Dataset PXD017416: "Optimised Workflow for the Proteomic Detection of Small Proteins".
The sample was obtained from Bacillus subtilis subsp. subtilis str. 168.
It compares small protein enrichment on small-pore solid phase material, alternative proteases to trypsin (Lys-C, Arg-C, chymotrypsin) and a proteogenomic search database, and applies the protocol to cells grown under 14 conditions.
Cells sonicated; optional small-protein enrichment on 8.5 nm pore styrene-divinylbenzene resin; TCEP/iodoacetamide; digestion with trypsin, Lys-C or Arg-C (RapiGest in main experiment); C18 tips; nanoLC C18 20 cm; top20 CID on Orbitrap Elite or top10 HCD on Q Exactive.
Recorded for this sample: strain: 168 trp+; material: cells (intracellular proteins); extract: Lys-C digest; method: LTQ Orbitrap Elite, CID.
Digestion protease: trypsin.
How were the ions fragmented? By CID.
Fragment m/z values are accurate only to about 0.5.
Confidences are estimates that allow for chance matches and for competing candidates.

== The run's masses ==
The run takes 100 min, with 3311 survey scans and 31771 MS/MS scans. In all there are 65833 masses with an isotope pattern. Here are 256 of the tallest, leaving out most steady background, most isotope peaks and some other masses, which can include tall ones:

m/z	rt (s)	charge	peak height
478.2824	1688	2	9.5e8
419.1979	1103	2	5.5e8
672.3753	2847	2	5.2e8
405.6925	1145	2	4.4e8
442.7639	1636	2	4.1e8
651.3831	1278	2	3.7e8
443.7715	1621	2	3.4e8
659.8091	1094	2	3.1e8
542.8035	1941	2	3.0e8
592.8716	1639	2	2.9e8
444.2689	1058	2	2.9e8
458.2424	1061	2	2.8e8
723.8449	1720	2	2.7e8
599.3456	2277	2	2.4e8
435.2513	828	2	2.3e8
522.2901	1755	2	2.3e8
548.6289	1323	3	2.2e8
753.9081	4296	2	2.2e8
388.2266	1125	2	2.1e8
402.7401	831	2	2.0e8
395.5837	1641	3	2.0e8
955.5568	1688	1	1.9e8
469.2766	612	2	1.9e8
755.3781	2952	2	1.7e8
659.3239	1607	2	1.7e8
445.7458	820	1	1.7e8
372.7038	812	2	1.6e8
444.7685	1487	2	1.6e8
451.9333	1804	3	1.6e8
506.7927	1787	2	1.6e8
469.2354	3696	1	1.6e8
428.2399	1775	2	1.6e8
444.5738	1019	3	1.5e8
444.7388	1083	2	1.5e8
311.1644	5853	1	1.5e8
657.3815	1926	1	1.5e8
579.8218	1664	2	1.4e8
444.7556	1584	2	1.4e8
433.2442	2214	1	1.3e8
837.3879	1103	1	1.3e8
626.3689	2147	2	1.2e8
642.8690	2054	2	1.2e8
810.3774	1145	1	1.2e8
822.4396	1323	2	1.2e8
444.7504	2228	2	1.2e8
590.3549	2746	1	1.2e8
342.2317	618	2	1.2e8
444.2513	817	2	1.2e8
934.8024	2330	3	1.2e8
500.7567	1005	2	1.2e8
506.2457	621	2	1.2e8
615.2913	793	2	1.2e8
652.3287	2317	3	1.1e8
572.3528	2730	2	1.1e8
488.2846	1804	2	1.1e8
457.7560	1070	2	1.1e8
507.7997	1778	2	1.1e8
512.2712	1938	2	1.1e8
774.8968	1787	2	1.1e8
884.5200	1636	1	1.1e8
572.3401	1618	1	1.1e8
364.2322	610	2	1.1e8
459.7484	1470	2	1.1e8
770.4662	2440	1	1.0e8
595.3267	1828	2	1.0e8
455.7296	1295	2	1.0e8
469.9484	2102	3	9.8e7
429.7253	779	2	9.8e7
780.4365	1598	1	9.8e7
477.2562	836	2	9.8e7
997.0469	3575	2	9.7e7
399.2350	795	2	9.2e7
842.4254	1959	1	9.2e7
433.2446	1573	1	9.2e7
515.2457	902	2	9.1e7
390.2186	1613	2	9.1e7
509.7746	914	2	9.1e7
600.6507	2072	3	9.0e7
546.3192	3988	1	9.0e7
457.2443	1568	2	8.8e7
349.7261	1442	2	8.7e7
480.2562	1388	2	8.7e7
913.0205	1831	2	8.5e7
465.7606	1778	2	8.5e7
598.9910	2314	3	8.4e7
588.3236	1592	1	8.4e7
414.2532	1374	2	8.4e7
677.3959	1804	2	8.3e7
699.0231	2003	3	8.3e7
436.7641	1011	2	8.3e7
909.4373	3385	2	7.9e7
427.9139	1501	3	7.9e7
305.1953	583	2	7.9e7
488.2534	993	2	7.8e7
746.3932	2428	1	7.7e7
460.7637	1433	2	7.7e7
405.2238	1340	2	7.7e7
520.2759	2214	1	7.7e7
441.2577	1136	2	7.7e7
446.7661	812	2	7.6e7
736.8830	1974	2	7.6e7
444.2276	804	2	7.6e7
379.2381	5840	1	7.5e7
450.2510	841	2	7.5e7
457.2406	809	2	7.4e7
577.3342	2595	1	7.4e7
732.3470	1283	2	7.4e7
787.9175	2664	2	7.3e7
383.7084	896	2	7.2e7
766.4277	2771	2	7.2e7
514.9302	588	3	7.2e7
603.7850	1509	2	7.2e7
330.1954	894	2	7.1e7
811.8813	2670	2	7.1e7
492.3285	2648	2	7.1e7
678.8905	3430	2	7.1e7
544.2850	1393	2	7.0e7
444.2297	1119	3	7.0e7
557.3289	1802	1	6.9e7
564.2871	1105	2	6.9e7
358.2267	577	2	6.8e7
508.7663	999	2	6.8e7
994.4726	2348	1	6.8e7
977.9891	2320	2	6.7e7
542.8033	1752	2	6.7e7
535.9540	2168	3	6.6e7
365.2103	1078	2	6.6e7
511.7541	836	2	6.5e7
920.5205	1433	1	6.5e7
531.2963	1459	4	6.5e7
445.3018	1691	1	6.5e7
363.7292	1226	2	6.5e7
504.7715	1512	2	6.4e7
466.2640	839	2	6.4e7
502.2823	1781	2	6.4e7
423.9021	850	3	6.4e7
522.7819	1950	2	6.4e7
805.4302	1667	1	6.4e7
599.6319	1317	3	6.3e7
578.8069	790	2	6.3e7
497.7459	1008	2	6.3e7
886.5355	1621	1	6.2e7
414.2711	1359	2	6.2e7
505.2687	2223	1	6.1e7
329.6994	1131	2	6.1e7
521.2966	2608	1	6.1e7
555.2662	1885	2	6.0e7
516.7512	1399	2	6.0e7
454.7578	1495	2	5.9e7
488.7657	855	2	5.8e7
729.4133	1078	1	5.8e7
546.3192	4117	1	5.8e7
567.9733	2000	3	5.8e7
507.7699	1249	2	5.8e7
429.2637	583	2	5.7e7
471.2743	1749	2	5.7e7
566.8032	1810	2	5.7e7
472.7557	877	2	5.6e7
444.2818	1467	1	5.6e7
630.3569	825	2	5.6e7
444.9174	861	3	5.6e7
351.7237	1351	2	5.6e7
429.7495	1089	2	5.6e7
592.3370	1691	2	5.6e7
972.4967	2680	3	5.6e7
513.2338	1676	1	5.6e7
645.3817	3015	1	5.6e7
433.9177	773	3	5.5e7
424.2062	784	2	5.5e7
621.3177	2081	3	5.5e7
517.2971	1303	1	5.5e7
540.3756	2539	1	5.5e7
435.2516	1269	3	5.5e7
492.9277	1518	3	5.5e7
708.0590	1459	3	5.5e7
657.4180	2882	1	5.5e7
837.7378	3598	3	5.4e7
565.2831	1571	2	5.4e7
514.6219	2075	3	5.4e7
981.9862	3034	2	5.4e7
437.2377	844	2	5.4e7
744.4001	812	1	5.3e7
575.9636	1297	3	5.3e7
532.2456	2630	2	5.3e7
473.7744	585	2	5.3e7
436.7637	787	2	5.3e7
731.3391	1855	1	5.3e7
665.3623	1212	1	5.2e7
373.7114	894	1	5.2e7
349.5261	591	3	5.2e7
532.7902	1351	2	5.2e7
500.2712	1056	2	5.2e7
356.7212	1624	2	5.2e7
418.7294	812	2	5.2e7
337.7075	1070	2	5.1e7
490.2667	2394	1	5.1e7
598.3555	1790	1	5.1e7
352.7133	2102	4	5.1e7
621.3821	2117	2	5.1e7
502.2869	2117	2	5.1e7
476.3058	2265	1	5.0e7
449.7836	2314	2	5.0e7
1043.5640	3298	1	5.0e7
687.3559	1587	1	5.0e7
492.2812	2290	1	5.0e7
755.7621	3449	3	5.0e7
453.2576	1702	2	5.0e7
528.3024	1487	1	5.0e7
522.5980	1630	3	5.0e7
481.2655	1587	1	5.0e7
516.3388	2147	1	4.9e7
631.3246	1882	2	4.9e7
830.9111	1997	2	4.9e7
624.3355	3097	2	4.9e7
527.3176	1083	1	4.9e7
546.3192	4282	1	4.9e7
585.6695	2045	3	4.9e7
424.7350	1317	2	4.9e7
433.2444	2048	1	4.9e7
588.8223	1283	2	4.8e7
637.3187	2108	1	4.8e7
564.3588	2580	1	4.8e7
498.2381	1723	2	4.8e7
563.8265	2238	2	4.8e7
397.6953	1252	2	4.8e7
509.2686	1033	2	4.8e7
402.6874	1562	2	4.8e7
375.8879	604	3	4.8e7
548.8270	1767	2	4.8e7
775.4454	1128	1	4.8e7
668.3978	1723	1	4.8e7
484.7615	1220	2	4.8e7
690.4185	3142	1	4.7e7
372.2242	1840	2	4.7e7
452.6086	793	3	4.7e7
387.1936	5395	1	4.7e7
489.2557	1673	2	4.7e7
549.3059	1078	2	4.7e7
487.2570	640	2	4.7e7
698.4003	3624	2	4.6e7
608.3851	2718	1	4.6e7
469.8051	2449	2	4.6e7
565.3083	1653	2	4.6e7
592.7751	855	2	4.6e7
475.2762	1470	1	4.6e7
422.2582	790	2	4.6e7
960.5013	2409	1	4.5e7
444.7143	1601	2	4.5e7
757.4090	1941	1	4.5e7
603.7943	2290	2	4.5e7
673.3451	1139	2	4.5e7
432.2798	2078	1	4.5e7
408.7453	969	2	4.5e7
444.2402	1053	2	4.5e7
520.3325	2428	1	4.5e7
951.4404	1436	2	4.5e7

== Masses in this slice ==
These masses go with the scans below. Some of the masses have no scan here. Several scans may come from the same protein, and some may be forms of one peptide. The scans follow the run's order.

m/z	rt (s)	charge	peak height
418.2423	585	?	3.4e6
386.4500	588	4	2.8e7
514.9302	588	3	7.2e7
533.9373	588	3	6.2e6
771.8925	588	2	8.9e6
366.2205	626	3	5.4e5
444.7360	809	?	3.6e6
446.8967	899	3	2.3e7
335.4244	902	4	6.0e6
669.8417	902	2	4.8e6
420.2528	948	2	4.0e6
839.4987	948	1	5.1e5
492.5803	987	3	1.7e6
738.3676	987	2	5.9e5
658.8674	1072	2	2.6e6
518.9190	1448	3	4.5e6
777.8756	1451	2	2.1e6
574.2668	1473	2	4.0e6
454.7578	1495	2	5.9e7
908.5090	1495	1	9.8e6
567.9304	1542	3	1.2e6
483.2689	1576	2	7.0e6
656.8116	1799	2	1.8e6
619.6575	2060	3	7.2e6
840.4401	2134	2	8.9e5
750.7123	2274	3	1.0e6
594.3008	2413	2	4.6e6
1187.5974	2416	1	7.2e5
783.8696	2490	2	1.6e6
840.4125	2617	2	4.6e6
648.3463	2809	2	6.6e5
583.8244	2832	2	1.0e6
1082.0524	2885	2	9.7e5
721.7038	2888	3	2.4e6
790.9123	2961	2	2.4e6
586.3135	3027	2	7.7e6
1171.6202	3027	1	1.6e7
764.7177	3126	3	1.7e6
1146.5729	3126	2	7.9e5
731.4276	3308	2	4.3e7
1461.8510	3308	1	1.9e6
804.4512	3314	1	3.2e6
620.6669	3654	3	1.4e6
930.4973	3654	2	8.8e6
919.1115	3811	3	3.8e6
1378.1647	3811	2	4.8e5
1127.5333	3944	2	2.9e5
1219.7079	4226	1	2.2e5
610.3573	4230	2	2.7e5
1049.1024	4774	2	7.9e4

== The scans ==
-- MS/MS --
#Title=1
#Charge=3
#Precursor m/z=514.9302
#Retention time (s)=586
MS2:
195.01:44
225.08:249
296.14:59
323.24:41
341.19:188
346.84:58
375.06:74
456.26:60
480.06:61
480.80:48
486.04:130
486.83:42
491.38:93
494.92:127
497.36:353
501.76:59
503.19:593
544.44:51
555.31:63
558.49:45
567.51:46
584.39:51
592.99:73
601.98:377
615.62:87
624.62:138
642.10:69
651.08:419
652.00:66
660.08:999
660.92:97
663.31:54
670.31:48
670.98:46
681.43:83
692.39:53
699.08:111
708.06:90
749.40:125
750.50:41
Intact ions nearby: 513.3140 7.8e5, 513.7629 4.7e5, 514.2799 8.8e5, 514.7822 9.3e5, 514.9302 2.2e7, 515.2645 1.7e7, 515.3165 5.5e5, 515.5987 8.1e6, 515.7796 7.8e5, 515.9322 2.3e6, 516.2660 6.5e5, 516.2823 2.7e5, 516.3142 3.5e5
Ion assignments: y3 +HGK 341.19, y4 +D 456.26, y5 +V 555.31, y6 +H 692.39, y6^2 346.84, y7 +G 749.40, y11^2 567.51, y12^2 +N 624.62, y13^2 +A 660.08, b2 +SH 225.08, b3 +A 296.14, b7 681.43, b10^2 +IGH 494.92, b11^2 +V 544.44, b12^2 +D 601.98, b13^2 +H 670.31, b14^2 +G 699.08, y3-H2O 323.24, y13-H2O^2 651.08, b7-H2O 663.31, y14^3 or b10-H2O^2 486.04, y7 M+1 750.50
Candidate: SHANIGTIGHVDHGK
Match confidence: 99%
Next best: -

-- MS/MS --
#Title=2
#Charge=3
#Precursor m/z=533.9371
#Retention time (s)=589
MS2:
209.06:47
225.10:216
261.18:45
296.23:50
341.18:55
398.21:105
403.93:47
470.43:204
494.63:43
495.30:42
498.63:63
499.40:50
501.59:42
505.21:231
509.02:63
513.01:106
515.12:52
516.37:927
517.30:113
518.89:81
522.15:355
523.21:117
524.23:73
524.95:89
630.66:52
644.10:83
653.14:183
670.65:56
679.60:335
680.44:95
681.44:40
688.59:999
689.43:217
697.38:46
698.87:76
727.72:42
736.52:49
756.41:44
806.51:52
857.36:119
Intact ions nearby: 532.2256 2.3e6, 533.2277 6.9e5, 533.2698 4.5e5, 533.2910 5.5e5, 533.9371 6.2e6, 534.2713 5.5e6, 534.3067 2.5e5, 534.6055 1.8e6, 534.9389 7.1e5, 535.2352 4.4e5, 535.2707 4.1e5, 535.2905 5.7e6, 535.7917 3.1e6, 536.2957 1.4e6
Ion assignments: y3 +H(cam)GK 398.21, y7 806.51, y7^2 403.93, y12^2 653.14, y13^2 +A 688.59, b2 +SH 225.10, b3 +A 296.23, b13^2 698.87, b5-H2O or y14^3 505.21
Candidate: SHANIGTIGHVDH(cam)GK
Match confidence: 35%
Next best: SHANIGTIGHVD(cam)HGK (confidence 30%); SHANIGTIGHVDHGK(cam) (confidence 5%); something else (confidence 30%)
The site of the modification is ambiguous.

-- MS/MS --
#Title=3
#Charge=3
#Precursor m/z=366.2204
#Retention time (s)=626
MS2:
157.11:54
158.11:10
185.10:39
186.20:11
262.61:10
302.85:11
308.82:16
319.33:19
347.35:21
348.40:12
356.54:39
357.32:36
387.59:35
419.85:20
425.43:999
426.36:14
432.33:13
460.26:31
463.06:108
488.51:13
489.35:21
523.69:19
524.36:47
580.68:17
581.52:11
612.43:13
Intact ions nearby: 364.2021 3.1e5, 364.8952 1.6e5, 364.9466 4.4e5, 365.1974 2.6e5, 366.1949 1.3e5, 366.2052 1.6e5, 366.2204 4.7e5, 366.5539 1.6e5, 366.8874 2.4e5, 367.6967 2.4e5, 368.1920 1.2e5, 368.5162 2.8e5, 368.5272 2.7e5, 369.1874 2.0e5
Ion assignments: y3 +LSK 347.35, y4 +L 460.26, b4 524.36, y8-H2O^2 489.35
Candidate: TREHILLSK
Match confidence: 90%
Next best: -

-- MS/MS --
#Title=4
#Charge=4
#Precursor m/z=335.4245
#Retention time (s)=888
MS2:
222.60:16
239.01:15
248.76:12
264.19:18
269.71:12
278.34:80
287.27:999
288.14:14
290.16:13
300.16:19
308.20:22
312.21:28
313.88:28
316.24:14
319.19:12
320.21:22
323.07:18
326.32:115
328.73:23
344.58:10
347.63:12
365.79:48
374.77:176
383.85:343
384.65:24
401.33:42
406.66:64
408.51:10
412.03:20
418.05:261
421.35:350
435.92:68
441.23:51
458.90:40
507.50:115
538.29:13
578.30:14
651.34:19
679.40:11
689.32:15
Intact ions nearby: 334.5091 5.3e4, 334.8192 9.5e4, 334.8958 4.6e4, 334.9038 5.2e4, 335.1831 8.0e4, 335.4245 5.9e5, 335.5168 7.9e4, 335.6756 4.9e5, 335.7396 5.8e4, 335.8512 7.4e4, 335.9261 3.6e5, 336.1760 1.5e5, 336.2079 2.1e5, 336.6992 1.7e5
Ion assignments: y4^2 287.27, y6^2 +LD 401.33, y7^2 +D 458.90, y8^2 +P 507.50, y10^3 +TH 418.05, b7^2 383.85, y4-H2O^2 278.34, b3-H2O 308.20, b7-H2O^2 374.77, b6^2 or b3 326.32
Candidate: STHPDLDERIR
Match confidence: 99%
Next best: -

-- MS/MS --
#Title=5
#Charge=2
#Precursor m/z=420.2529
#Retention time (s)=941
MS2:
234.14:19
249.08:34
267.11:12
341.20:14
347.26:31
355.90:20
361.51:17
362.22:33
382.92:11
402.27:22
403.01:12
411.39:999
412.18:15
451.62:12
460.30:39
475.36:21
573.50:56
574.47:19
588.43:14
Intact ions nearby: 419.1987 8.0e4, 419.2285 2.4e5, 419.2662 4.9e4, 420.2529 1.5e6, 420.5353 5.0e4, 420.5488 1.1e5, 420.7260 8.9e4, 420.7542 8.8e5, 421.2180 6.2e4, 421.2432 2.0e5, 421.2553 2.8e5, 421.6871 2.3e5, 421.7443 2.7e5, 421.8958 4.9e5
Ion assignments: y2 +SK 234.14, y3 +L 347.26, y4 +L 460.30, y5 +I 573.50, y6^2 +H 355.90, b2-H2O 249.08, b3-H2O 362.22, b4-H2O 475.36, precursor-H2O^2 411.39, y5 M+1 574.47
Candidate: EHILLSK
Match confidence: 99%
Next best: -

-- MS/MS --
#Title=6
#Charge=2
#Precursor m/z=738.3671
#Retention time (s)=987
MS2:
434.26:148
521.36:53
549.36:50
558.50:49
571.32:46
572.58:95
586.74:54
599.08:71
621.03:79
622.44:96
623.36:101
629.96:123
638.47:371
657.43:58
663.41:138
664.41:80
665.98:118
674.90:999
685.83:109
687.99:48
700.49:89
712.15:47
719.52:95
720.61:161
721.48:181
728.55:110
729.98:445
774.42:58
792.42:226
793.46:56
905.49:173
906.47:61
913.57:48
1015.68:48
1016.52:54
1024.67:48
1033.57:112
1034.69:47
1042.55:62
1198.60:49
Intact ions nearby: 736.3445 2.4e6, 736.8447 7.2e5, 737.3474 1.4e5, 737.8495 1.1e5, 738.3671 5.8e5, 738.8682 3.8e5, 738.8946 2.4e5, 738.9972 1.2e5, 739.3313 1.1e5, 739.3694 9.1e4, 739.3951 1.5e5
Ion assignments: y3 +RMK 434.26, y4 +D 549.36, y5 +N 663.41, y6 +E 792.42, y7 +I 905.49, y8 +Q 1033.57, y10^2 +NQ 638.47, b5 571.32, b9 1042.55, b10 +R 1198.60, y6-H2O 774.42, y8-H2O 1015.68, y8-NH3 1016.52, y6 M+1 793.46, y7 M+1 906.47, y8 M+1 1034.69
Candidate: SINQQIENDRMK
Match confidence: 99%
Next best: -

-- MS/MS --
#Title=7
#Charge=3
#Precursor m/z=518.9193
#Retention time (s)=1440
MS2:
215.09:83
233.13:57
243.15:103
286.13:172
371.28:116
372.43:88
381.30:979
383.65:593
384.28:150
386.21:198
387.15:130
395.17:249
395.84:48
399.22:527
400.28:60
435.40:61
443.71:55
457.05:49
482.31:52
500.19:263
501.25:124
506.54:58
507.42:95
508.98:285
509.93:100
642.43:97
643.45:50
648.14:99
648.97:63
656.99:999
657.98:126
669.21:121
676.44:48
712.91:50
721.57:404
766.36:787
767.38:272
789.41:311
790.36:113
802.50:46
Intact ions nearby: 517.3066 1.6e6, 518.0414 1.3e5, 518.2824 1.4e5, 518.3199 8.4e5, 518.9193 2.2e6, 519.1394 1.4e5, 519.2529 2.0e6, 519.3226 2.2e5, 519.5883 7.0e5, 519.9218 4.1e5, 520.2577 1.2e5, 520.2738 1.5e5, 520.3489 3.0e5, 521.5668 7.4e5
Ion assignments: y5 669.21, y6 +P 766.36, y6^2 383.65, y10^2 656.99, y11^2 +E 721.57, b2 +LE 243.15, b5 +DRQ 642.43, b6 +F 789.41, b6^2 395.17, b7^2 +P 443.71, b6-H2O^2 386.21, a2 215.09, b5 M+1 643.45, y6 M+1 767.38, b6 M+1 790.36
Candidate: LEDRQFPEEYTK
Match confidence: 85%
Next best: something else (confidence 15%)

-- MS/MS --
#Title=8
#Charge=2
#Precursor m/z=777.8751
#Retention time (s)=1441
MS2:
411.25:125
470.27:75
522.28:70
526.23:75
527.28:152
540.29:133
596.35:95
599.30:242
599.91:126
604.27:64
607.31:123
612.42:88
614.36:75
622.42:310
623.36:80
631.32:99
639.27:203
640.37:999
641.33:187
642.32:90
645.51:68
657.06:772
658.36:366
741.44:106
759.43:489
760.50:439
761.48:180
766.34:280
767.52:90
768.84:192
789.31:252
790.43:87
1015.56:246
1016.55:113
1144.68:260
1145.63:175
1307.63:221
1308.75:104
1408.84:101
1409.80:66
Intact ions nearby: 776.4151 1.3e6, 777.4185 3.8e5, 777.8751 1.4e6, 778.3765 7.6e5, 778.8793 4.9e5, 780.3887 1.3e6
Same neutral mass as scan 7, at another charge and at about the same time. Shared peaks include that scan's b5, b6, y6 and y10^2.
Ion assignments: y3 +YTK 411.25, y4 +E 540.29, y6 +PE 766.34, y9^2 +RQF 599.30, y10^2 +D 657.06, b5 642.32, b6 +F 789.31, b8 +PE 1015.56, b9 +E 1144.68, b10 +Y 1307.63, y4-H2O 522.28, b10-H2O^2 645.51, a5 614.36, precursor-H2O^2 768.84, y6 M+1 767.52, b6 M+1 790.43, b8 M+1 1016.55, b9 M+1 1145.63, b10 M+1 1308.75
Candidate: LEDRQFPEEYTK
Match confidence: 99%
Next best: -

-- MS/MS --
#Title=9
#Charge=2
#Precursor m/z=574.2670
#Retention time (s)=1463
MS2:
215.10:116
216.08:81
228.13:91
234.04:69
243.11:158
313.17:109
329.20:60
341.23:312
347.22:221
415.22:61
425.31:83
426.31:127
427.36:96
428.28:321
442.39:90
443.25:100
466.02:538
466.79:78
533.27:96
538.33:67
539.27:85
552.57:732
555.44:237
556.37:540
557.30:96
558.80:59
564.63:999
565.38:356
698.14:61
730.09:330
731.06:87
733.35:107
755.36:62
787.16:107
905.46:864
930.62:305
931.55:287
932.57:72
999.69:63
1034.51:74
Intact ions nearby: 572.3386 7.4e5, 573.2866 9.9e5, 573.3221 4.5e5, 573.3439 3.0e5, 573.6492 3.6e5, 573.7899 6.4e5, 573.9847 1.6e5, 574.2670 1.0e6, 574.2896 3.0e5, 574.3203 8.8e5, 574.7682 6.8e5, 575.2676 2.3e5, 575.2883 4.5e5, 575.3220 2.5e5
Ion assignments: y3 +EAK 347.22, y4 +W 533.27, y6 +AE 733.35, y8 +GD 905.46, y9 +E 1034.51, b2 +LE 243.11, b4 +GD 415.22, y3-H2O 329.20, a2 215.10
Candidate: LEGDAEWEAK
Match confidence: 99%
Next best: -

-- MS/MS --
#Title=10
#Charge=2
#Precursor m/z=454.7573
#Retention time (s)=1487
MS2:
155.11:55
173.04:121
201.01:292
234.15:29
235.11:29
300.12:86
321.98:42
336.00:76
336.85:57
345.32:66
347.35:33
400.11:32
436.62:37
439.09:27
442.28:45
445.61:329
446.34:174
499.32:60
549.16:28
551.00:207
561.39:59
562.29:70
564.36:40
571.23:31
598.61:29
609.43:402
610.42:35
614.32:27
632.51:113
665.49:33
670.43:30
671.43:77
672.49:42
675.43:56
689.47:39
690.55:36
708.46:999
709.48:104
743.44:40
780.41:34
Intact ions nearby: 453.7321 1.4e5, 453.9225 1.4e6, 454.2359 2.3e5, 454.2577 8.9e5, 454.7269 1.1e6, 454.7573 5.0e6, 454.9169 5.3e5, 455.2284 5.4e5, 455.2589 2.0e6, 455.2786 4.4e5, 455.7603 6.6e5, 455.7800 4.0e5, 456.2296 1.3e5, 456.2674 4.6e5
Ion assignments: y2 +SK 234.15, y3 +L 347.35, y4 +V 446.34, y5 +Y 609.43, y6 +V 708.46, b2 +AE 201.01, b3 +V 300.12, b5 +YV 562.29, b6 +L 675.43, a2 173.04, precursor-H2O^2 445.61, y5 M+1 610.42, y6 M+1 709.48
Candidate: AEVYVLSK
Match confidence: 99%
Next best: -

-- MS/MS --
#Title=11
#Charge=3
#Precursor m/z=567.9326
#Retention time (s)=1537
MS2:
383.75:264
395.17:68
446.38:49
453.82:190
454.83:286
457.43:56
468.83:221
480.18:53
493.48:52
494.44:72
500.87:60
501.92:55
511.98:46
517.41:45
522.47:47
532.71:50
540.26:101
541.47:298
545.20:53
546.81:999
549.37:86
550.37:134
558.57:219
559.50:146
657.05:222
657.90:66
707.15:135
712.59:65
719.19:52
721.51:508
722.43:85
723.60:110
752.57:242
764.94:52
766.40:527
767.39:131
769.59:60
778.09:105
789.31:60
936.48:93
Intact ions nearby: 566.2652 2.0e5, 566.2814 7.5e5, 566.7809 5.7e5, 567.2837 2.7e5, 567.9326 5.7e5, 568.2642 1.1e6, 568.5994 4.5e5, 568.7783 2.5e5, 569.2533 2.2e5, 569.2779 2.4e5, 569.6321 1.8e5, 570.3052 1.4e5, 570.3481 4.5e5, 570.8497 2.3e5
Compared with scan 7, this peptide measures about 147.04 Da heavier. The peaks in common include scan 7's y6, y6^2, y10^2 and y11^2. Moved by the same mass, divided by the ion's charge: that scan's b5 to 789.31 (b6 here), b6 to 936.48 (b7 here), b6^2 to 468.83 (b7^2 here), b7^2 to 517.41 (b8^2 here).
Ion assignments: y4 540.26, y6 +PE 766.40, y6^2 383.75, y7^2 +F 457.43, y10^2 +DRQ 657.05, y11^2 +E 721.51, y12^2 +L 778.09, b6 789.31, b6^2 395.17, b7 +F 936.48, b7^2 468.83, b8^2 +P 517.41, y6 M+1 767.39
Candidate: M(ox)LEDRQFPEEYTK
Match confidence: 98%
Next best: -

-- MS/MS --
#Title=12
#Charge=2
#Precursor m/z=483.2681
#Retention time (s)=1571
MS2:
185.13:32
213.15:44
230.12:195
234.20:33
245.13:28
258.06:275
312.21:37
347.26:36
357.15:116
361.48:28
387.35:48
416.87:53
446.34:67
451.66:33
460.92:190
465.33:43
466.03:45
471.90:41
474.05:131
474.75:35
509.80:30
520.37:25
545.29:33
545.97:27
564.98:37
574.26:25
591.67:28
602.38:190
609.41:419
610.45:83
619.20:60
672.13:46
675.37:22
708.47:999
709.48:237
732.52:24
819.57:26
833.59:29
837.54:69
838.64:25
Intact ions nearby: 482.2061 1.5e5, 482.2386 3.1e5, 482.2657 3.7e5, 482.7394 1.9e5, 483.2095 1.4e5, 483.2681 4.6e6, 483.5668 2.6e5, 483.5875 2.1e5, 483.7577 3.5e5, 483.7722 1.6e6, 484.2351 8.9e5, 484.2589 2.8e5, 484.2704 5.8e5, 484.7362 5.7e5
Relative to scan 10, the neutral mass is about 57.02 Da heavier. The peaks in common include that scan's y2, y3, y4, y5 and y6. Shifted by that mass: that scan's b2 to 258.06, b3 to 357.15, b5 to 619.20, b6 to 732.52.
Ion assignments: y2 +SK 234.20, y3 +L 347.26, y4 +V 446.34, y5 +Y 609.41, y6 +V 708.47, b2 +AE(cam) 258.06, b3 +V 357.15, b4 +Y 520.37, b5 +V 619.20, b6 +L 732.52, b7 +S 819.57, a2 230.12, precursor-H2O^2 474.05, y5 M+1 610.45, y6 M+1 709.48
Candidate: AE(cam)VYVLSK
Match confidence: 70%
Next best: something else (confidence 30%)

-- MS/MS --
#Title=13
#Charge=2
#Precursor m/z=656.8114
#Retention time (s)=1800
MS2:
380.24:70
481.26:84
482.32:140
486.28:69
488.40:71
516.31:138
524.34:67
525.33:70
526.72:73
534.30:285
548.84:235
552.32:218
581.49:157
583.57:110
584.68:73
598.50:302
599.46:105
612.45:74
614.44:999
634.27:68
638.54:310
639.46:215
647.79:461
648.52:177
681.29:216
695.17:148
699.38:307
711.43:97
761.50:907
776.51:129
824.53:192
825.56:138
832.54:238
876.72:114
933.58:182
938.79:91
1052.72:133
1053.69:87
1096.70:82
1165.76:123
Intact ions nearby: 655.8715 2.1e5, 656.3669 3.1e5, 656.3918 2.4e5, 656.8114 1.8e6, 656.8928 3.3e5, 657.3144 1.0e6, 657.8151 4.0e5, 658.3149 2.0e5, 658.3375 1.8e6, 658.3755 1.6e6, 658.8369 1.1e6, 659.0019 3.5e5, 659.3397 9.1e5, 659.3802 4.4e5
Ion assignments: y5 614.44, y6 +F 761.50, y7 +A 832.54, y8 +T 933.58, y9 +Y 1096.70, y9^2 548.84, b3 +SEY 380.24, b4 +T 481.26, b5 +A 552.32, b6 +F 699.38, b5-H2O 534.30, b6-H2O 681.29, a5 524.34, precursor-H2O^2 647.79
Candidate: SEYTAFPVENR
Match confidence: 99%
Next best: -

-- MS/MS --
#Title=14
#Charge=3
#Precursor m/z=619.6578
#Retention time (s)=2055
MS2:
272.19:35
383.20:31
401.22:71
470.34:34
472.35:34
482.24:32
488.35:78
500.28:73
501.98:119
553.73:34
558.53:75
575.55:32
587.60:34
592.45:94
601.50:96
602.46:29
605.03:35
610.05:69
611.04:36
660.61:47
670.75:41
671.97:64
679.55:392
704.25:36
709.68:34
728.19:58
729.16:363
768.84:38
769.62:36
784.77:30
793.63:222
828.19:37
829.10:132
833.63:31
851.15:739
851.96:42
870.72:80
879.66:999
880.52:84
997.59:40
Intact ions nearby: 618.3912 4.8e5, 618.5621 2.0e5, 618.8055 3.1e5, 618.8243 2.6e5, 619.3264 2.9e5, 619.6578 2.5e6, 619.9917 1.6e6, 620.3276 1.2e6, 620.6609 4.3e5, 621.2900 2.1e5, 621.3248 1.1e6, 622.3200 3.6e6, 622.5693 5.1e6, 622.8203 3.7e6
Ion assignments: y5 704.25, y8^2 +GLQ 501.98, y11^2 +EII 679.55, y12^2 +V 729.16, y13^2 +E 793.63, y14^2 +D 851.15, y15^2 +G 879.66, b3 +VGD 272.19, b4 +E 401.22, b5 +V 500.28, y15-H2O^2 870.72, b4-H2O 383.20, b5-H2O 482.24
Candidate: VGDEVEIIGLQEE(cam)NKK
Match confidence: 35%
Next best: VGDEVEIIGLQEENK(cam)K (confidence 20%); VGDEVEIIGLQE(cam)ENKK (confidence 15%); something else (confidence 30%)
The site of the modification is ambiguous.

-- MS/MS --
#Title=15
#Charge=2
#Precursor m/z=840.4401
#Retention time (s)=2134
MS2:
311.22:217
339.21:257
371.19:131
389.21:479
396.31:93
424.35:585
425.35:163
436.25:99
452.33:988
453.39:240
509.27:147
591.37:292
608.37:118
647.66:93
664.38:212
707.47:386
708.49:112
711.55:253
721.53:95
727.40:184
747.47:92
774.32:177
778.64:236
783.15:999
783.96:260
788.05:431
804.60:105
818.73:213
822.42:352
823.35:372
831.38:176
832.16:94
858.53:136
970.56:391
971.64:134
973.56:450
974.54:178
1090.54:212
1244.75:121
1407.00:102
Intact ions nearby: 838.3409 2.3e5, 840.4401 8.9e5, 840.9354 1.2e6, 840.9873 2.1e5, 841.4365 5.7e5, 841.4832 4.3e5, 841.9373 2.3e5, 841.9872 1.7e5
Ion assignments: y4 436.25, y7 +TGI 707.47, y8 +D 822.42, y14^2 747.47, y15^2 +A 783.15, b8 858.53, b9 +D 973.56, b12 +TGI 1244.75, precursor-H2O^2 831.38, y7 M+1 708.49, b9 M+1 974.54
Candidate: DARTLTISDTGIGMTK
Match confidence: 90%
Next best: -

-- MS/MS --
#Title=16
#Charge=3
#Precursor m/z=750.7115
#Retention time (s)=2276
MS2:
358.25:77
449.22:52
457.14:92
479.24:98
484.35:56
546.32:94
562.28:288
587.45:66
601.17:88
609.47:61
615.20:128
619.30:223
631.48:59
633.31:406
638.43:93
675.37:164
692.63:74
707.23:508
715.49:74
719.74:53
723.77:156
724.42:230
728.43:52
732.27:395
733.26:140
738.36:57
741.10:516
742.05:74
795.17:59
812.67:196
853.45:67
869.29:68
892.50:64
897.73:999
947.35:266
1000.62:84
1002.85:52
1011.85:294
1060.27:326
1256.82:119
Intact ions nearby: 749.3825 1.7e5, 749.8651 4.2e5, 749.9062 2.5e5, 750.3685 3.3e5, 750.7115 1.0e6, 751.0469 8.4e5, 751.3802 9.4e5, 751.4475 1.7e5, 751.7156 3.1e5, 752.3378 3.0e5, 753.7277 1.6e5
Ion assignments: y7 707.23, y9 +NA 892.50, y12^2 +PEV 609.47, y15^2 +YRS 812.67, y16^2 +I 869.29, y17^2 +G 897.73, y18^2 +V 947.35, y19^2 +E 1011.85, y20^2 +P 1060.27, b3 +MPE 358.25, b4 +V 457.14
Candidate: MPEVGIYRSPEVNAFATGPSK
Match confidence: 90%
Next best: -

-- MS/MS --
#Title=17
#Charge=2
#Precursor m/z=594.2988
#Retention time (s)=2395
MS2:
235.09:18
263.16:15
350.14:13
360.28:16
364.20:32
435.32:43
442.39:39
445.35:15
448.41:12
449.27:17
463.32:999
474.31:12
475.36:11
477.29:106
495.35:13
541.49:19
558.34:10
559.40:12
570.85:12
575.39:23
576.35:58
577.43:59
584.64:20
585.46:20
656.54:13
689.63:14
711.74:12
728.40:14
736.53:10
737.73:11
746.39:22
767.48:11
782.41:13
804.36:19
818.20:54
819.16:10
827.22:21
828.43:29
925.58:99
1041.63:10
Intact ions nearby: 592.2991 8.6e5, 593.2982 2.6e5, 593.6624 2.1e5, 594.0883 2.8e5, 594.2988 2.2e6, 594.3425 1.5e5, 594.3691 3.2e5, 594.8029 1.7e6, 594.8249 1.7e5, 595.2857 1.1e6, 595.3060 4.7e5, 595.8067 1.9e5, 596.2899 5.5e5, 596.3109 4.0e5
Ion assignments: y4 442.39, y8 828.43, y9 +P 925.58, y9^2 463.32, b7 746.39, precursor-H2O^2 585.46
Candidate: DFPGDDVPVVK
Match confidence: 99%
Next best: -

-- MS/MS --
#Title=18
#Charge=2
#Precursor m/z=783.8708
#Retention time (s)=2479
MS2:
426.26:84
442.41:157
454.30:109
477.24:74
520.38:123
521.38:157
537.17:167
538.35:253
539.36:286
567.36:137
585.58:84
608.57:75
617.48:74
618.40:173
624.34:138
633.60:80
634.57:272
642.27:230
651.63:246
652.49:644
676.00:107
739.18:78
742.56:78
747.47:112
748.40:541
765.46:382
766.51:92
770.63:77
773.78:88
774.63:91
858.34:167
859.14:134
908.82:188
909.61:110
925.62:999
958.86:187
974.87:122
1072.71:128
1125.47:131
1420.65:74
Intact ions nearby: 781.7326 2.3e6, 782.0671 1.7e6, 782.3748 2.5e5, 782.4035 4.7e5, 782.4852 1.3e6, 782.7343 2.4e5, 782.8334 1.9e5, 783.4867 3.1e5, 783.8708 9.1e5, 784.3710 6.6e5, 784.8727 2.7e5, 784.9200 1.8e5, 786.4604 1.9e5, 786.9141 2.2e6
Compared with scan 17, the neutral mass is about 379.14 Da heavier. Recurring here: scan 17's y4 and y9. Shifted by that mass: scan 17's b7 to 1125.47 (b10 here).
Ion assignments: y4 442.41, y9 925.62, y10 +F 1072.71, y10^2 537.17, y12^2 +YD 676.00, b5 642.27, b10 1125.47, b13 +PVV 1420.65, y9-H2O^2 454.30, y11-H2O^2 585.58, b4-H2O 477.24, b5-H2O 624.34
Candidate: SEYDFPGDDVPVVK
Match confidence: 90%
Next best: -

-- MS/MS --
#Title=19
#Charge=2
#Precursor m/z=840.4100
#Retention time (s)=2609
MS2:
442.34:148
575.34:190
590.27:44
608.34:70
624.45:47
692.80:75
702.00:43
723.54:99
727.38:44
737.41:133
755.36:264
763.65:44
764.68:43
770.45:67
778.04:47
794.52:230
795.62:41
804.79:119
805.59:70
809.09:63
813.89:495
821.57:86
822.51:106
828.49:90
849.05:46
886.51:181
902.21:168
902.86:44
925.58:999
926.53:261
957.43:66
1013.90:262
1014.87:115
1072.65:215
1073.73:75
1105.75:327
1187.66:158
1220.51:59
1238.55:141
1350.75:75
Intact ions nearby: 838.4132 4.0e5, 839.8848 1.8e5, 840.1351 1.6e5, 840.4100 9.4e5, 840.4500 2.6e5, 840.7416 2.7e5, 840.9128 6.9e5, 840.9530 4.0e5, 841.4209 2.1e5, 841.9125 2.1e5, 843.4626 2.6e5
Relative to scan 18, this peptide measures about 113.08 Da heavier. Recurring here: that scan's y4, y9 and y10. Moved by the same mass: that scan's b5 to 755.36 (b6 here), b10 to 1238.55 (b11 here).
Ion assignments: y4 442.34, y8 828.49, y9 +P 925.58, y10 +F 1072.65, y11 +D 1187.66, y12 +Y 1350.75, b5 608.34, b6 +F 755.36, b11 1238.55, b5-H2O 590.27, b6-H2O 737.41, b11-H2O 1220.51, a6 727.38, y9 M+1 926.53, y10 M+1 1073.73
Candidate: LSEYDFPGDDVPVVK
Match confidence: 90%
Next best: -

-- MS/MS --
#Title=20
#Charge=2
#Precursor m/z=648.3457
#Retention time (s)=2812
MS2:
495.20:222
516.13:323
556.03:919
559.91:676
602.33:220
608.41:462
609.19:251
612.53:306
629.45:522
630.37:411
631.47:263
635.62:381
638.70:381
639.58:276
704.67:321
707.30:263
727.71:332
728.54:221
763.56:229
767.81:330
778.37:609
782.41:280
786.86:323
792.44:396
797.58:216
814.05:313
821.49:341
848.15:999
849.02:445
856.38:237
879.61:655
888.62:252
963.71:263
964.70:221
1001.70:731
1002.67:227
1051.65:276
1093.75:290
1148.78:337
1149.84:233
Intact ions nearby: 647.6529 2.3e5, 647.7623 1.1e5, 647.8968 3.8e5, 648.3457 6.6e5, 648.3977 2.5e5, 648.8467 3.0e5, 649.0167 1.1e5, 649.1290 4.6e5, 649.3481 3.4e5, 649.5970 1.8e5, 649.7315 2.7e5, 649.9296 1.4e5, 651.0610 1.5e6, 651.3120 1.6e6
Ion assignments: y4 495.20, y5 +I 608.41, y7 +GI 778.37, y8 +T 879.61, y10 +DV 1093.75, b10 1051.65, b11 +P 1148.78, b11 M+1 1149.84
Candidate: TTDVTGIIHLPE
Match confidence: 99%
Next best: -

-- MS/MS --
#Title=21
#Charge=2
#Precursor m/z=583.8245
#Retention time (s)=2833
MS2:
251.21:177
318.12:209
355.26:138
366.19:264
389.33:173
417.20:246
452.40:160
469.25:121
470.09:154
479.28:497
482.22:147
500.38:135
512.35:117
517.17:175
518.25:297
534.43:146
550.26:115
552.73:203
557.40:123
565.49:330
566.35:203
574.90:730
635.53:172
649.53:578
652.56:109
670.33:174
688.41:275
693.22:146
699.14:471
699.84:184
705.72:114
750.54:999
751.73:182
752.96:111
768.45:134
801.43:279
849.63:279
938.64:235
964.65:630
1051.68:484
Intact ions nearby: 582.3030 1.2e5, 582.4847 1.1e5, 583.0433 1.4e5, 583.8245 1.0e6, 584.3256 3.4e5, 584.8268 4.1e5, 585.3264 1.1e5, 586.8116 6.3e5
Compared with scan 20, this peptide measures about 129.04 Da lighter. The peaks in common include scan 20's b10. Shifted by that mass: that scan's y4 to 366.19 (y3 here), y5 to 479.28 (y4 here), y7 to 649.53 (y6 here), y8 to 750.54 (y7 here), y10 to 964.65 (y9 here).
Ion assignments: y3 +HLP 366.19, y4 +I 479.28, y6 +GI 649.53, y7 +T 750.54, y8 +V 849.63, y9 +D 964.65, b3 +TTD 318.12, b4 +V 417.20, b5 +T 518.25, b7 +GI 688.41, b8 +I 801.43, b9 +H 938.64, b10 +L 1051.68, b5-H2O 500.38, b6-H2O 557.40, b7-H2O 670.33, a4 389.33, precursor-H2O^2 574.90, y7 M+1 751.73
Candidate: TTDVTGIIHLP
Match confidence: 99%
Next best: -

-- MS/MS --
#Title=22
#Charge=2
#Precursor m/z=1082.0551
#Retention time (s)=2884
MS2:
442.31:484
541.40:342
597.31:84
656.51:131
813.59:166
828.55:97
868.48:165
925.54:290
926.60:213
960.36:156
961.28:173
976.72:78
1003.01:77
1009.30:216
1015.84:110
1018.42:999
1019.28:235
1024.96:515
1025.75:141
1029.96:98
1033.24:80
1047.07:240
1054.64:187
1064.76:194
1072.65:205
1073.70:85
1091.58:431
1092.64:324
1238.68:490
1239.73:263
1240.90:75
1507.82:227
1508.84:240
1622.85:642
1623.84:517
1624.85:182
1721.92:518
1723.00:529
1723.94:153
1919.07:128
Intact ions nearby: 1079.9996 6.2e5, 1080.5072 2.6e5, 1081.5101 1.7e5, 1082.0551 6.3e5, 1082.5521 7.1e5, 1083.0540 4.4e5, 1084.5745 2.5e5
Against scan 19, the neutral mass is about 483.29 Da heavier. Recurring here: scan 19's y4, y8, y9 and y10. Moved by the same mass: scan 19's b5 to 1091.58 (b9 here), b6 to 1238.68 (b10 here), b11 to 1721.92 (b15 here).
Ion assignments: y4 442.31, y5 +V 541.40, y6 +D 656.51, y8 +GD 828.55, y9 +P 925.54, y10 +F 1072.65, b5 597.31, b7 +SE 813.59, b8 +Y 976.72, b9 +D 1091.58, b10 +F 1238.68, b13 +PGD 1507.82, b14 +D 1622.85, b15 +V 1721.92, b18^2 +PVV 1009.30, y10-H2O 1054.64, y9 M+1 926.60, y10 M+1 1073.70, b9 M+1 1092.64, b10 M+1 1239.73, b13 M+1 1508.84, b14 M+1 1623.84, b15 M+1 1723.00
Candidate: VRDLLSEYDFPGDDVPVVK
Match confidence: 99%
Next best: -

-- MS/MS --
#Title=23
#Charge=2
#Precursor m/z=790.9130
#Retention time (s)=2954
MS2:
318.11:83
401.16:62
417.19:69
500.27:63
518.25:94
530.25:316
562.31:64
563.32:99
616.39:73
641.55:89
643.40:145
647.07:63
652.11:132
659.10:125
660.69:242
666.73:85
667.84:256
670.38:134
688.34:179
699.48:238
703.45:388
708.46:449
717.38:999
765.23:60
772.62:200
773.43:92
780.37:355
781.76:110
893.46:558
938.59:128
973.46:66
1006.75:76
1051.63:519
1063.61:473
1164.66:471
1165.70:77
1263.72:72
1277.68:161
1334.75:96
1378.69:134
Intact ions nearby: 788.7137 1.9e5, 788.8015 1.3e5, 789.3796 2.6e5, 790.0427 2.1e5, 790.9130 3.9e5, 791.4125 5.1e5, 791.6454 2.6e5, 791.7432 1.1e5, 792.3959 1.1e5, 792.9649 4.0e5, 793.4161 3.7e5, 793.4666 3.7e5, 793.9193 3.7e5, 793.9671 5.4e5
Against scan 20, this peptide measures about 285.13 Da heavier. Shared peaks include scan 20's b10. Moved by the same mass: scan 20's y4 to 780.37 (y7 here), y5 to 893.46 (y8 here), y7 to 1063.61 (y10 here), y8 to 1164.66 (y11 here), y10 to 1378.69 (y13 here).
Ion assignments: y5 530.25, y6 +L 643.40, y7 +H 780.37, y8 +I 893.46, y9 +I 1006.75, y10 +G 1063.61, y11 +T 1164.66, y12 +V 1263.72, y13 +D 1378.69, b3 +TTD 318.11, b4 +V 417.19, b5 +T 518.25, b7 +GI 688.34, b9 +IH 938.59, b10 +L 1051.63, b12 +PE 1277.68, b13 +G 1334.75, b13^2 667.84, b14^2 +V 717.38, b5-H2O 500.27, b7-H2O 670.38, precursor-H2O^2 781.76, y11 M+1 1165.70
Candidate: TTDVTGIIHLPEGVE
Match confidence: 99%
Next best: -

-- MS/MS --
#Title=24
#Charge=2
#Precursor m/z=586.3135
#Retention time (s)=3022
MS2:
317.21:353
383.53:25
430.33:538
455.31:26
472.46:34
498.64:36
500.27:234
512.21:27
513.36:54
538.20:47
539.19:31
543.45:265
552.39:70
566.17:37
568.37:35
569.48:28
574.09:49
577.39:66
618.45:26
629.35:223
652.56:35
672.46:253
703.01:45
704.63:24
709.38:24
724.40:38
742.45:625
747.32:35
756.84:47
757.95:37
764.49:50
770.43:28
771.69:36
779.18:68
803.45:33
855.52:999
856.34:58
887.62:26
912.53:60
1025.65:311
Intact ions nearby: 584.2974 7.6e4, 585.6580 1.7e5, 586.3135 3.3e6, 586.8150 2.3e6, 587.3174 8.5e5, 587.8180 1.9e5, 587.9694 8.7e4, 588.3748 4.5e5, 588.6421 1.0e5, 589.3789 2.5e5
Ion assignments: y3 +GLQ 317.21, y4 +I 430.33, y5 +I 543.45, y6 +E 672.46, b5 500.27, b6 +E 629.35, b7 +I 742.45, b8 +I 855.52, b9 +G 912.53, b10 +L 1025.65, b7-H2O 724.40, precursor-H2O^2 577.39, b8 M+1 856.34
Candidate: VGDEVEIIGLQ
Match confidence: 99%
Next best: -

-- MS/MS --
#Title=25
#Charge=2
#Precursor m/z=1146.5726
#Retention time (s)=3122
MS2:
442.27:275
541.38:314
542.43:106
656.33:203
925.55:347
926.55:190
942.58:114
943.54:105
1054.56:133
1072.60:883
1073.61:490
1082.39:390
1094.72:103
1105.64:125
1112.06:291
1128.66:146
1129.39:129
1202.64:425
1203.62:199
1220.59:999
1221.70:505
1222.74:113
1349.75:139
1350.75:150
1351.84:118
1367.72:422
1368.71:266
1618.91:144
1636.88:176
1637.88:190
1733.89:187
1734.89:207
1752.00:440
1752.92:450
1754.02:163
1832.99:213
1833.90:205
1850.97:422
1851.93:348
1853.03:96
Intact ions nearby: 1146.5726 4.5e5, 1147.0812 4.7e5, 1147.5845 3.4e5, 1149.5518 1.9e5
Compared with scan 22, the neutral mass is about 129.03 Da heavier. The peaks in common include that scan's y4, y5, y6, y9 and y10. Moved by the same mass: that scan's b7 to 942.58 (b8 here), b8 to 1105.64 (b9 here), b9 to 1220.59 (b10 here), b10 to 1367.72 (b11 here), b13 to 1636.88 (b14 here).
Ion assignments: y4 442.27, y5 +V 541.38, y6 +D 656.33, y9 +PGD 925.55, y10 +F 1072.60, y12 +YD 1350.75, y19^2 1082.39, b8 942.58, b9 +Y 1105.64, b10 +D 1220.59, b11 +F 1367.72, b14 +PGD 1636.88, b15 +D 1752.00, b16 +V 1850.97, y10-H2O 1054.56, b10-H2O 1202.64, b11-H2O 1349.75, b14-H2O 1618.91, b15-H2O 1733.89, b16-H2O 1832.99, y5 M+1 542.43, y9 M+1 926.55, y10 M+1 1073.61, b10 M+1 1221.70, y12 M+1 1351.84, b11 M+1 1368.71, b14 M+1 1637.88, b15-H2O M+1 1734.89, b15 M+1 1752.92, b16 M+1 1851.93
Candidate: EVRDLLSEYDFPGDDVPVVK
Match confidence: 90%
Next best: -

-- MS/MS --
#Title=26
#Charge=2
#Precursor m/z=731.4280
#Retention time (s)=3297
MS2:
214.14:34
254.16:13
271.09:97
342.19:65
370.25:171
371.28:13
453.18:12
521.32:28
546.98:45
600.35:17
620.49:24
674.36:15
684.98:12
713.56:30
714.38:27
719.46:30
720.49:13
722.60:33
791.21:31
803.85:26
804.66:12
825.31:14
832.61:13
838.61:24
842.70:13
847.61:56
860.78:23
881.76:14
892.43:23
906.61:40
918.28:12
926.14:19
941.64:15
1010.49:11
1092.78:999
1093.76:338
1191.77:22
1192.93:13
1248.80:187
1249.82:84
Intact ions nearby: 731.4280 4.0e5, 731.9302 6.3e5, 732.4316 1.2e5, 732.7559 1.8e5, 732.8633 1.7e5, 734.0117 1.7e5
Ion assignments: y4 521.32, y5 +V 620.49, y6 +V 719.46, y9 +PYI 1092.78, y9^2 546.98, y10 +V 1191.77, y11 +G 1248.80, b2 +NV 214.14, b3 +G 271.09, b4 +V 370.25, b9 941.64, b3-NH3 254.16, a4 342.19, precursor-H2O^2 722.60, b4 M+1 371.28, y6 M+1 720.49, y9 M+1 1093.76, y10 M+1 1192.93, y11 M+1 1249.82
Candidate: NVGVPYIVVFLNK
Match confidence: 99%
Next best: -

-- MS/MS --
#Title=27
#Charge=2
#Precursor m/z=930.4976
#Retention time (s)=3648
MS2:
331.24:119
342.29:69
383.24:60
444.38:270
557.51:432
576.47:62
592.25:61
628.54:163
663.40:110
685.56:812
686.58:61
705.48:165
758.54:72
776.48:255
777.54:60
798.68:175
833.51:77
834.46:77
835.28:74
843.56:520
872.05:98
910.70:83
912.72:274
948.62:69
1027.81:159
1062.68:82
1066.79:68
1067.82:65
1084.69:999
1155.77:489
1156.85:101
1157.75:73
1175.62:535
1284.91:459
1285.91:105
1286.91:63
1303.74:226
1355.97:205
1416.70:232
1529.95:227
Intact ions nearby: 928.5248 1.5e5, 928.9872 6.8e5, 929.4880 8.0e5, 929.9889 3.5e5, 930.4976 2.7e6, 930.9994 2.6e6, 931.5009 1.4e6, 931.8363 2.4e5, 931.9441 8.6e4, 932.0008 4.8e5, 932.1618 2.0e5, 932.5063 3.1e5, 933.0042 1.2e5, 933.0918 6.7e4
Ion assignments: y3 +RGV 331.24, y4 +L 444.38, y5 +L 557.51, y6 +A 628.54, y7 +G 685.56, y8 +I 798.68, y9 +N 912.72, y10 +D 1027.81, y11 +G 1084.69, y12 +A 1155.77, y13 +E 1284.91, y14 +A 1355.97, b3 +LLD 342.29, b5 +YA 576.47, b6 +E 705.48, b7 +A 776.48, b8 +G 833.51, b9 +D 948.62, b10 +N 1062.68, b11 +I 1175.62, b13 +GA 1303.74, b14 +L 1416.70, b15 +L 1529.95, b16^2 +R 843.56, b17^2 +G 872.05, y11-H2O 1066.79, b7-H2O 758.54, y7 M+1 686.58, b7 M+1 777.54, y12 M+1 1156.85, y13 M+1 1285.91
Candidate: LLDYAEAGDNIGALLRGV
Match confidence: 99%
Next best: -

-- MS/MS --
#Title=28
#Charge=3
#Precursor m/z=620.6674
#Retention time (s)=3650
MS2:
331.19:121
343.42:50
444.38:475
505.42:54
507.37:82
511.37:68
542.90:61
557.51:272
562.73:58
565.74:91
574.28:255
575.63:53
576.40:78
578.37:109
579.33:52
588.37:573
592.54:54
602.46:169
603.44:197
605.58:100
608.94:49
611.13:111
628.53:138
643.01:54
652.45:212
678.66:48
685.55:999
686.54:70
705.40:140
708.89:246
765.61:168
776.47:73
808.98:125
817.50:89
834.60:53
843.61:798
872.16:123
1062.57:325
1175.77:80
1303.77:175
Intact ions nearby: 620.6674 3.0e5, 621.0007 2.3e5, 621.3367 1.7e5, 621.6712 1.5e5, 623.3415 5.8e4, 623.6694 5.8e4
The same neutral mass as scan 27, in a different charge state and at about the same time. The peaks in common include scan 27's b13, b16^2, b17^2, y3, y4, y5, y6 and y7.
Ion assignments: y3 +RGV 331.19, y4 +L 444.38, y5 +L 557.51, y6 +A 628.53, y7 +G 685.55, y7^2 343.42, y11^2 542.90, y12^2 +A 578.37, y13^2 +E 643.01, y14^2 +A 678.66, y16^2 +DY 817.50, b5 576.40, b6 +E 705.40, b7 +A 776.47, b10 +GDN 1062.57, b11 +I 1175.77, b11^2 588.37, b13 +GA 1303.77, b13^2 652.45, b14^2 +L 708.89, b15^2 +L 765.61, b16^2 +R 843.61, b17^2 +G 872.16, b16-H2O^2 834.60, y7 M+1 686.54
Candidate: LLDYAEAGDNIGALLRGV
Match confidence: 99%
Next best: -

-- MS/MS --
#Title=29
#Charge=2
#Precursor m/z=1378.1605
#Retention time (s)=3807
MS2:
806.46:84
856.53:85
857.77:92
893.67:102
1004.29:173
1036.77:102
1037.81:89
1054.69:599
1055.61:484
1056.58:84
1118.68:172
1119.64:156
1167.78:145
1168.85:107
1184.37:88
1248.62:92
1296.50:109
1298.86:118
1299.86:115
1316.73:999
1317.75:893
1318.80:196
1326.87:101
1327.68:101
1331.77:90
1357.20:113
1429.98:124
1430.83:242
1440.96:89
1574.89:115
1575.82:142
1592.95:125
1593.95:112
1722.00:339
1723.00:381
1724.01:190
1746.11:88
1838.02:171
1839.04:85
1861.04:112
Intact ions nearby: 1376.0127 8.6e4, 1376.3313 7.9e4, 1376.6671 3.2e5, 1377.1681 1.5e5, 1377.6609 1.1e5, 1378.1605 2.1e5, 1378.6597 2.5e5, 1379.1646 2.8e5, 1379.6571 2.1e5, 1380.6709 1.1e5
Ion assignments: y9 1118.68, y11 +PT 1316.73, y12 +I 1429.98, y13 +Y 1592.95, y14 +E 1722.00, y17^2 +AVD 1004.29, y13-H2O 1574.89, y13-NH3 1575.82, y11 M+1 1317.75, y13 M+1 1593.95, y14 M+1 1723.00
Candidate: IFELMDAVDEYIPTPERDTEKPF
Match confidence: 90%
Next best: -

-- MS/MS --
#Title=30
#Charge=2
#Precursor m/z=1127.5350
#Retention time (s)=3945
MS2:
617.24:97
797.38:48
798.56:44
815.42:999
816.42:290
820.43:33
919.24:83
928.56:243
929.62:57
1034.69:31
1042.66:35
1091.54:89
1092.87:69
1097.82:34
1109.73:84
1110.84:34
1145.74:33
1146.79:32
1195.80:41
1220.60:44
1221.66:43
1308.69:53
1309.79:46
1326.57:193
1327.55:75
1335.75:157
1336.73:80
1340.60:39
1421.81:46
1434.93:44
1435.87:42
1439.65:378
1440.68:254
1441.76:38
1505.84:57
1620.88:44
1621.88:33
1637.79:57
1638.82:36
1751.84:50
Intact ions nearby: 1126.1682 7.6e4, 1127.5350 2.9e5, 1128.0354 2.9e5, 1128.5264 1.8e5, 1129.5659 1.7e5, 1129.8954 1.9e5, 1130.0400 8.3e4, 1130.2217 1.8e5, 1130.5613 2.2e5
Compared with scan 29, the neutral mass is about 501.25 Da lighter. Moved by the same mass: that scan's y9 to 617.24 (y5 here), y11 to 815.42 (y7 here), y12 to 928.56 (y8 here), y13 to 1091.54 (y9 here), y14 to 1220.60 (y10 here).
Ion assignments: y5 617.24, y7 +PT 815.42, y8 +I 928.56, y9 +Y 1091.54, y10 +E 1220.60, y11 +D 1335.75, y13 +AV 1505.84, y14 +D 1620.88, y15 +M 1751.84, b7 820.43, b8 +V 919.24, b9 +D 1034.69, b11 +EY 1326.57, b12 +I 1439.65, b14 +PT 1637.79, y7-H2O 797.38, b11-H2O 1308.69, b12-H2O 1421.81, y7 M+1 816.42, y8 M+1 929.62, b11-H2O M+1 1309.79, b11 M+1 1327.55, y11 M+1 1336.73, b12 M+1 1440.68, y14 M+1 1621.88, b14 M+1 1638.82
Candidate: IFELMDAVDEYIPTPERDT
Match confidence: 99%
Next best: -

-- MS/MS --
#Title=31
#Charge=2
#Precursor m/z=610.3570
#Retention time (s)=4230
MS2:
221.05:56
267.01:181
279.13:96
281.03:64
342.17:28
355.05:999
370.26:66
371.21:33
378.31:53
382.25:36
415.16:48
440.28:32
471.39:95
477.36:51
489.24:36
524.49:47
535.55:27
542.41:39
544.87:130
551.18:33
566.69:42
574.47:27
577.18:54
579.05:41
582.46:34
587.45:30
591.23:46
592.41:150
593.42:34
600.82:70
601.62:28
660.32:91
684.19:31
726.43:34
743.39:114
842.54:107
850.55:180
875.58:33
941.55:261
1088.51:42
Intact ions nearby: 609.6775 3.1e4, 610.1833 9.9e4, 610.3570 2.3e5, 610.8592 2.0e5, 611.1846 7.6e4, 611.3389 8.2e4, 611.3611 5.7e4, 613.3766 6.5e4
Relative to scan 26, this peptide measures about 242.14 Da lighter. Recurring here: that scan's b4 and b9. Shifted by that mass: that scan's y4 to 279.13 (y2 here), y5 to 378.31 (y3 here), y6 to 477.36 (y4 here), y9 to 850.55 (y7 here).
Ion assignments: y2 +FL 279.13, y3 +V 378.31, y4 +V 477.36, y7 +PYI 850.55, b4 370.26, b7 +PYI 743.39, b8 +V 842.54, b9 +V 941.55, b10 +F 1088.51, b7-NH3 726.43, a4 342.17
Candidate: NVGVPYIVVFL
Match confidence: 99%
Next best: -

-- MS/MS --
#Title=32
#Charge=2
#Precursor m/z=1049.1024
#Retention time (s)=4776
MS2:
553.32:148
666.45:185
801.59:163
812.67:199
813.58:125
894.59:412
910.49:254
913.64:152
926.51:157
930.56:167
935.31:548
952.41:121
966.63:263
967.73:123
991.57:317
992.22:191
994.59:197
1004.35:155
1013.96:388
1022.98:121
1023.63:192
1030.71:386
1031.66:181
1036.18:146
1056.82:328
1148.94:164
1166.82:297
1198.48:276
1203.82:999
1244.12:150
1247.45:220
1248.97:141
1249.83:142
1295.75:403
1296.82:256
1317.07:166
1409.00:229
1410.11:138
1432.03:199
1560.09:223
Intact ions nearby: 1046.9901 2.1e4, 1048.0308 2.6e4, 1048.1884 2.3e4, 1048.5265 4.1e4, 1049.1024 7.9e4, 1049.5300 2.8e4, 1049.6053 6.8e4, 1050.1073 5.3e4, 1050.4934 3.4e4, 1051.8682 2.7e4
Ion assignments: y8 812.67, y10 +PF 1056.82, y11 +F 1203.82, y12 +L 1317.07, y13 +D 1432.03, y14 +Q 1560.09, y17^2 +PIV 935.31, y18^2 +L 991.57, b6 666.45, b8 +DL 894.59, b9-H2O 1023.63, y8 M+1 813.58
Candidate: DLPIVQDLFPFPVTAAILK
Match confidence: 90%
Next best: -

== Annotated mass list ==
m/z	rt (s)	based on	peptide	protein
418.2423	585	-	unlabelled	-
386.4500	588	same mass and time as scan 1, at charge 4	SHANIGTIGHVDHGK	tuf
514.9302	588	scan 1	SHANIGTIGHVDHGK	tuf
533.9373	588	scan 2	SHANIGTIGHVDH(cam)GK (only a guess)	tuf, if the peptide is right
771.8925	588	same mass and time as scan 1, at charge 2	SHANIGTIGHVDHGK	tuf
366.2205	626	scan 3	TREHILLSK	tuf
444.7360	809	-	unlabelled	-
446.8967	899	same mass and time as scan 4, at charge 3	STHPDLDERIR	htpX
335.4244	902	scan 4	STHPDLDERIR	htpX
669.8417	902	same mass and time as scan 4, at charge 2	STHPDLDERIR	htpX
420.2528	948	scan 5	EHILLSK	tuf
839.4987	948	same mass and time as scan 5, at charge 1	EHILLSK	tuf
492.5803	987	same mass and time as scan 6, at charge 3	SINQQIENDRMK	codY
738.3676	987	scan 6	SINQQIENDRMK	codY
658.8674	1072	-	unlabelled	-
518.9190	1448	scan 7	LEDRQFPEEYTK	codY
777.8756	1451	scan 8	LEDRQFPEEYTK	codY
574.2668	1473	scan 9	LEGDAEWEAK	tuf
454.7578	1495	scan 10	AEVYVLSK	tuf
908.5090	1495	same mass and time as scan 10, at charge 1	AEVYVLSK	tuf
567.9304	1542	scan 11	M(ox)LEDRQFPEEYTK	codY
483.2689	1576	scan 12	AE(cam)VYVLSK (uncertain)	tuf, if the peptide is right
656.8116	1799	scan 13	SEYTAFPVENR	codY
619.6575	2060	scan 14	VGDEVEIIGLQEE(cam)NKK (only a guess)	tuf, if the peptide is right
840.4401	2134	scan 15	DARTLTISDTGIGMTK	htpG
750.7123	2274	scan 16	MPEVGIYRSPEVNAFATGPSK	htpX
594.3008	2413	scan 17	DFPGDDVPVVK	tuf
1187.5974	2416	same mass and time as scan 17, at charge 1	DFPGDDVPVVK	tuf
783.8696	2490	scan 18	SEYDFPGDDVPVVK	tuf
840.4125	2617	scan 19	LSEYDFPGDDVPVVK	tuf
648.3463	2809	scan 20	TTDVTGIIHLPE	tuf
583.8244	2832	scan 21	TTDVTGIIHLP	tuf
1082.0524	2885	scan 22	VRDLLSEYDFPGDDVPVVK	tuf
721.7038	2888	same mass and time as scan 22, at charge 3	VRDLLSEYDFPGDDVPVVK	tuf
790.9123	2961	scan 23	TTDVTGIIHLPEGVE	tuf
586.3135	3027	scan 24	VGDEVEIIGLQ	tuf
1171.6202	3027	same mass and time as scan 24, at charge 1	VGDEVEIIGLQ	tuf
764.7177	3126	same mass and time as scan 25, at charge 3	EVRDLLSEYDFPGDDVPVVK	tuf
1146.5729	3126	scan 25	EVRDLLSEYDFPGDDVPVVK	tuf
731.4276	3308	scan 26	NVGVPYIVVFLNK	tuf
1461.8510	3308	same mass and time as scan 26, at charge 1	NVGVPYIVVFLNK	tuf
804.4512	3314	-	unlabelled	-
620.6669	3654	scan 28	LLDYAEAGDNIGALLRGV	tuf
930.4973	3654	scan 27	LLDYAEAGDNIGALLRGV	tuf
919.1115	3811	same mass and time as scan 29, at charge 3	IFELMDAVDEYIPTPERDTEKPF	tuf
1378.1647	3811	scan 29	IFELMDAVDEYIPTPERDTEKPF	tuf
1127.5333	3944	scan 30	IFELMDAVDEYIPTPERDT	tuf
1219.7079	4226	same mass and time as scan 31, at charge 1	NVGVPYIVVFL	tuf
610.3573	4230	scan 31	NVGVPYIVVFL	tuf
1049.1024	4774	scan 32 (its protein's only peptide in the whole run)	DLPIVQDLFPFPVTAAILK	dinG (rests on one peptide)

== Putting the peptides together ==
- Scans 1, 3, 5, 9, 10, 17, 18, 19, 20, 21, 22, 23, 24, 25, 26, 27, 28, 29, 30 and 31: 19 peptides of Elongation factor Tu (tuf, P33166). These scans cover residues 11-25, 117-138, 154-173, 180-212, 240-250, 267-284, 309-316 and 337-351 of its 396 residues. Scans 2, 12 and 14 may belong here too.
- Scans 4 and 16: 2 peptides of Protease HtpX homolog (htpX, O31657). These scans cover residues 109-129 and 283-293 of its 298 residues.
- Scans 6, 7, 8, 11 and 13: 4 peptides of Global transcriptional regulator CodY (codY, P39779). These scans cover residues 52-63, 65-77 and 93-103 of its 259 residues.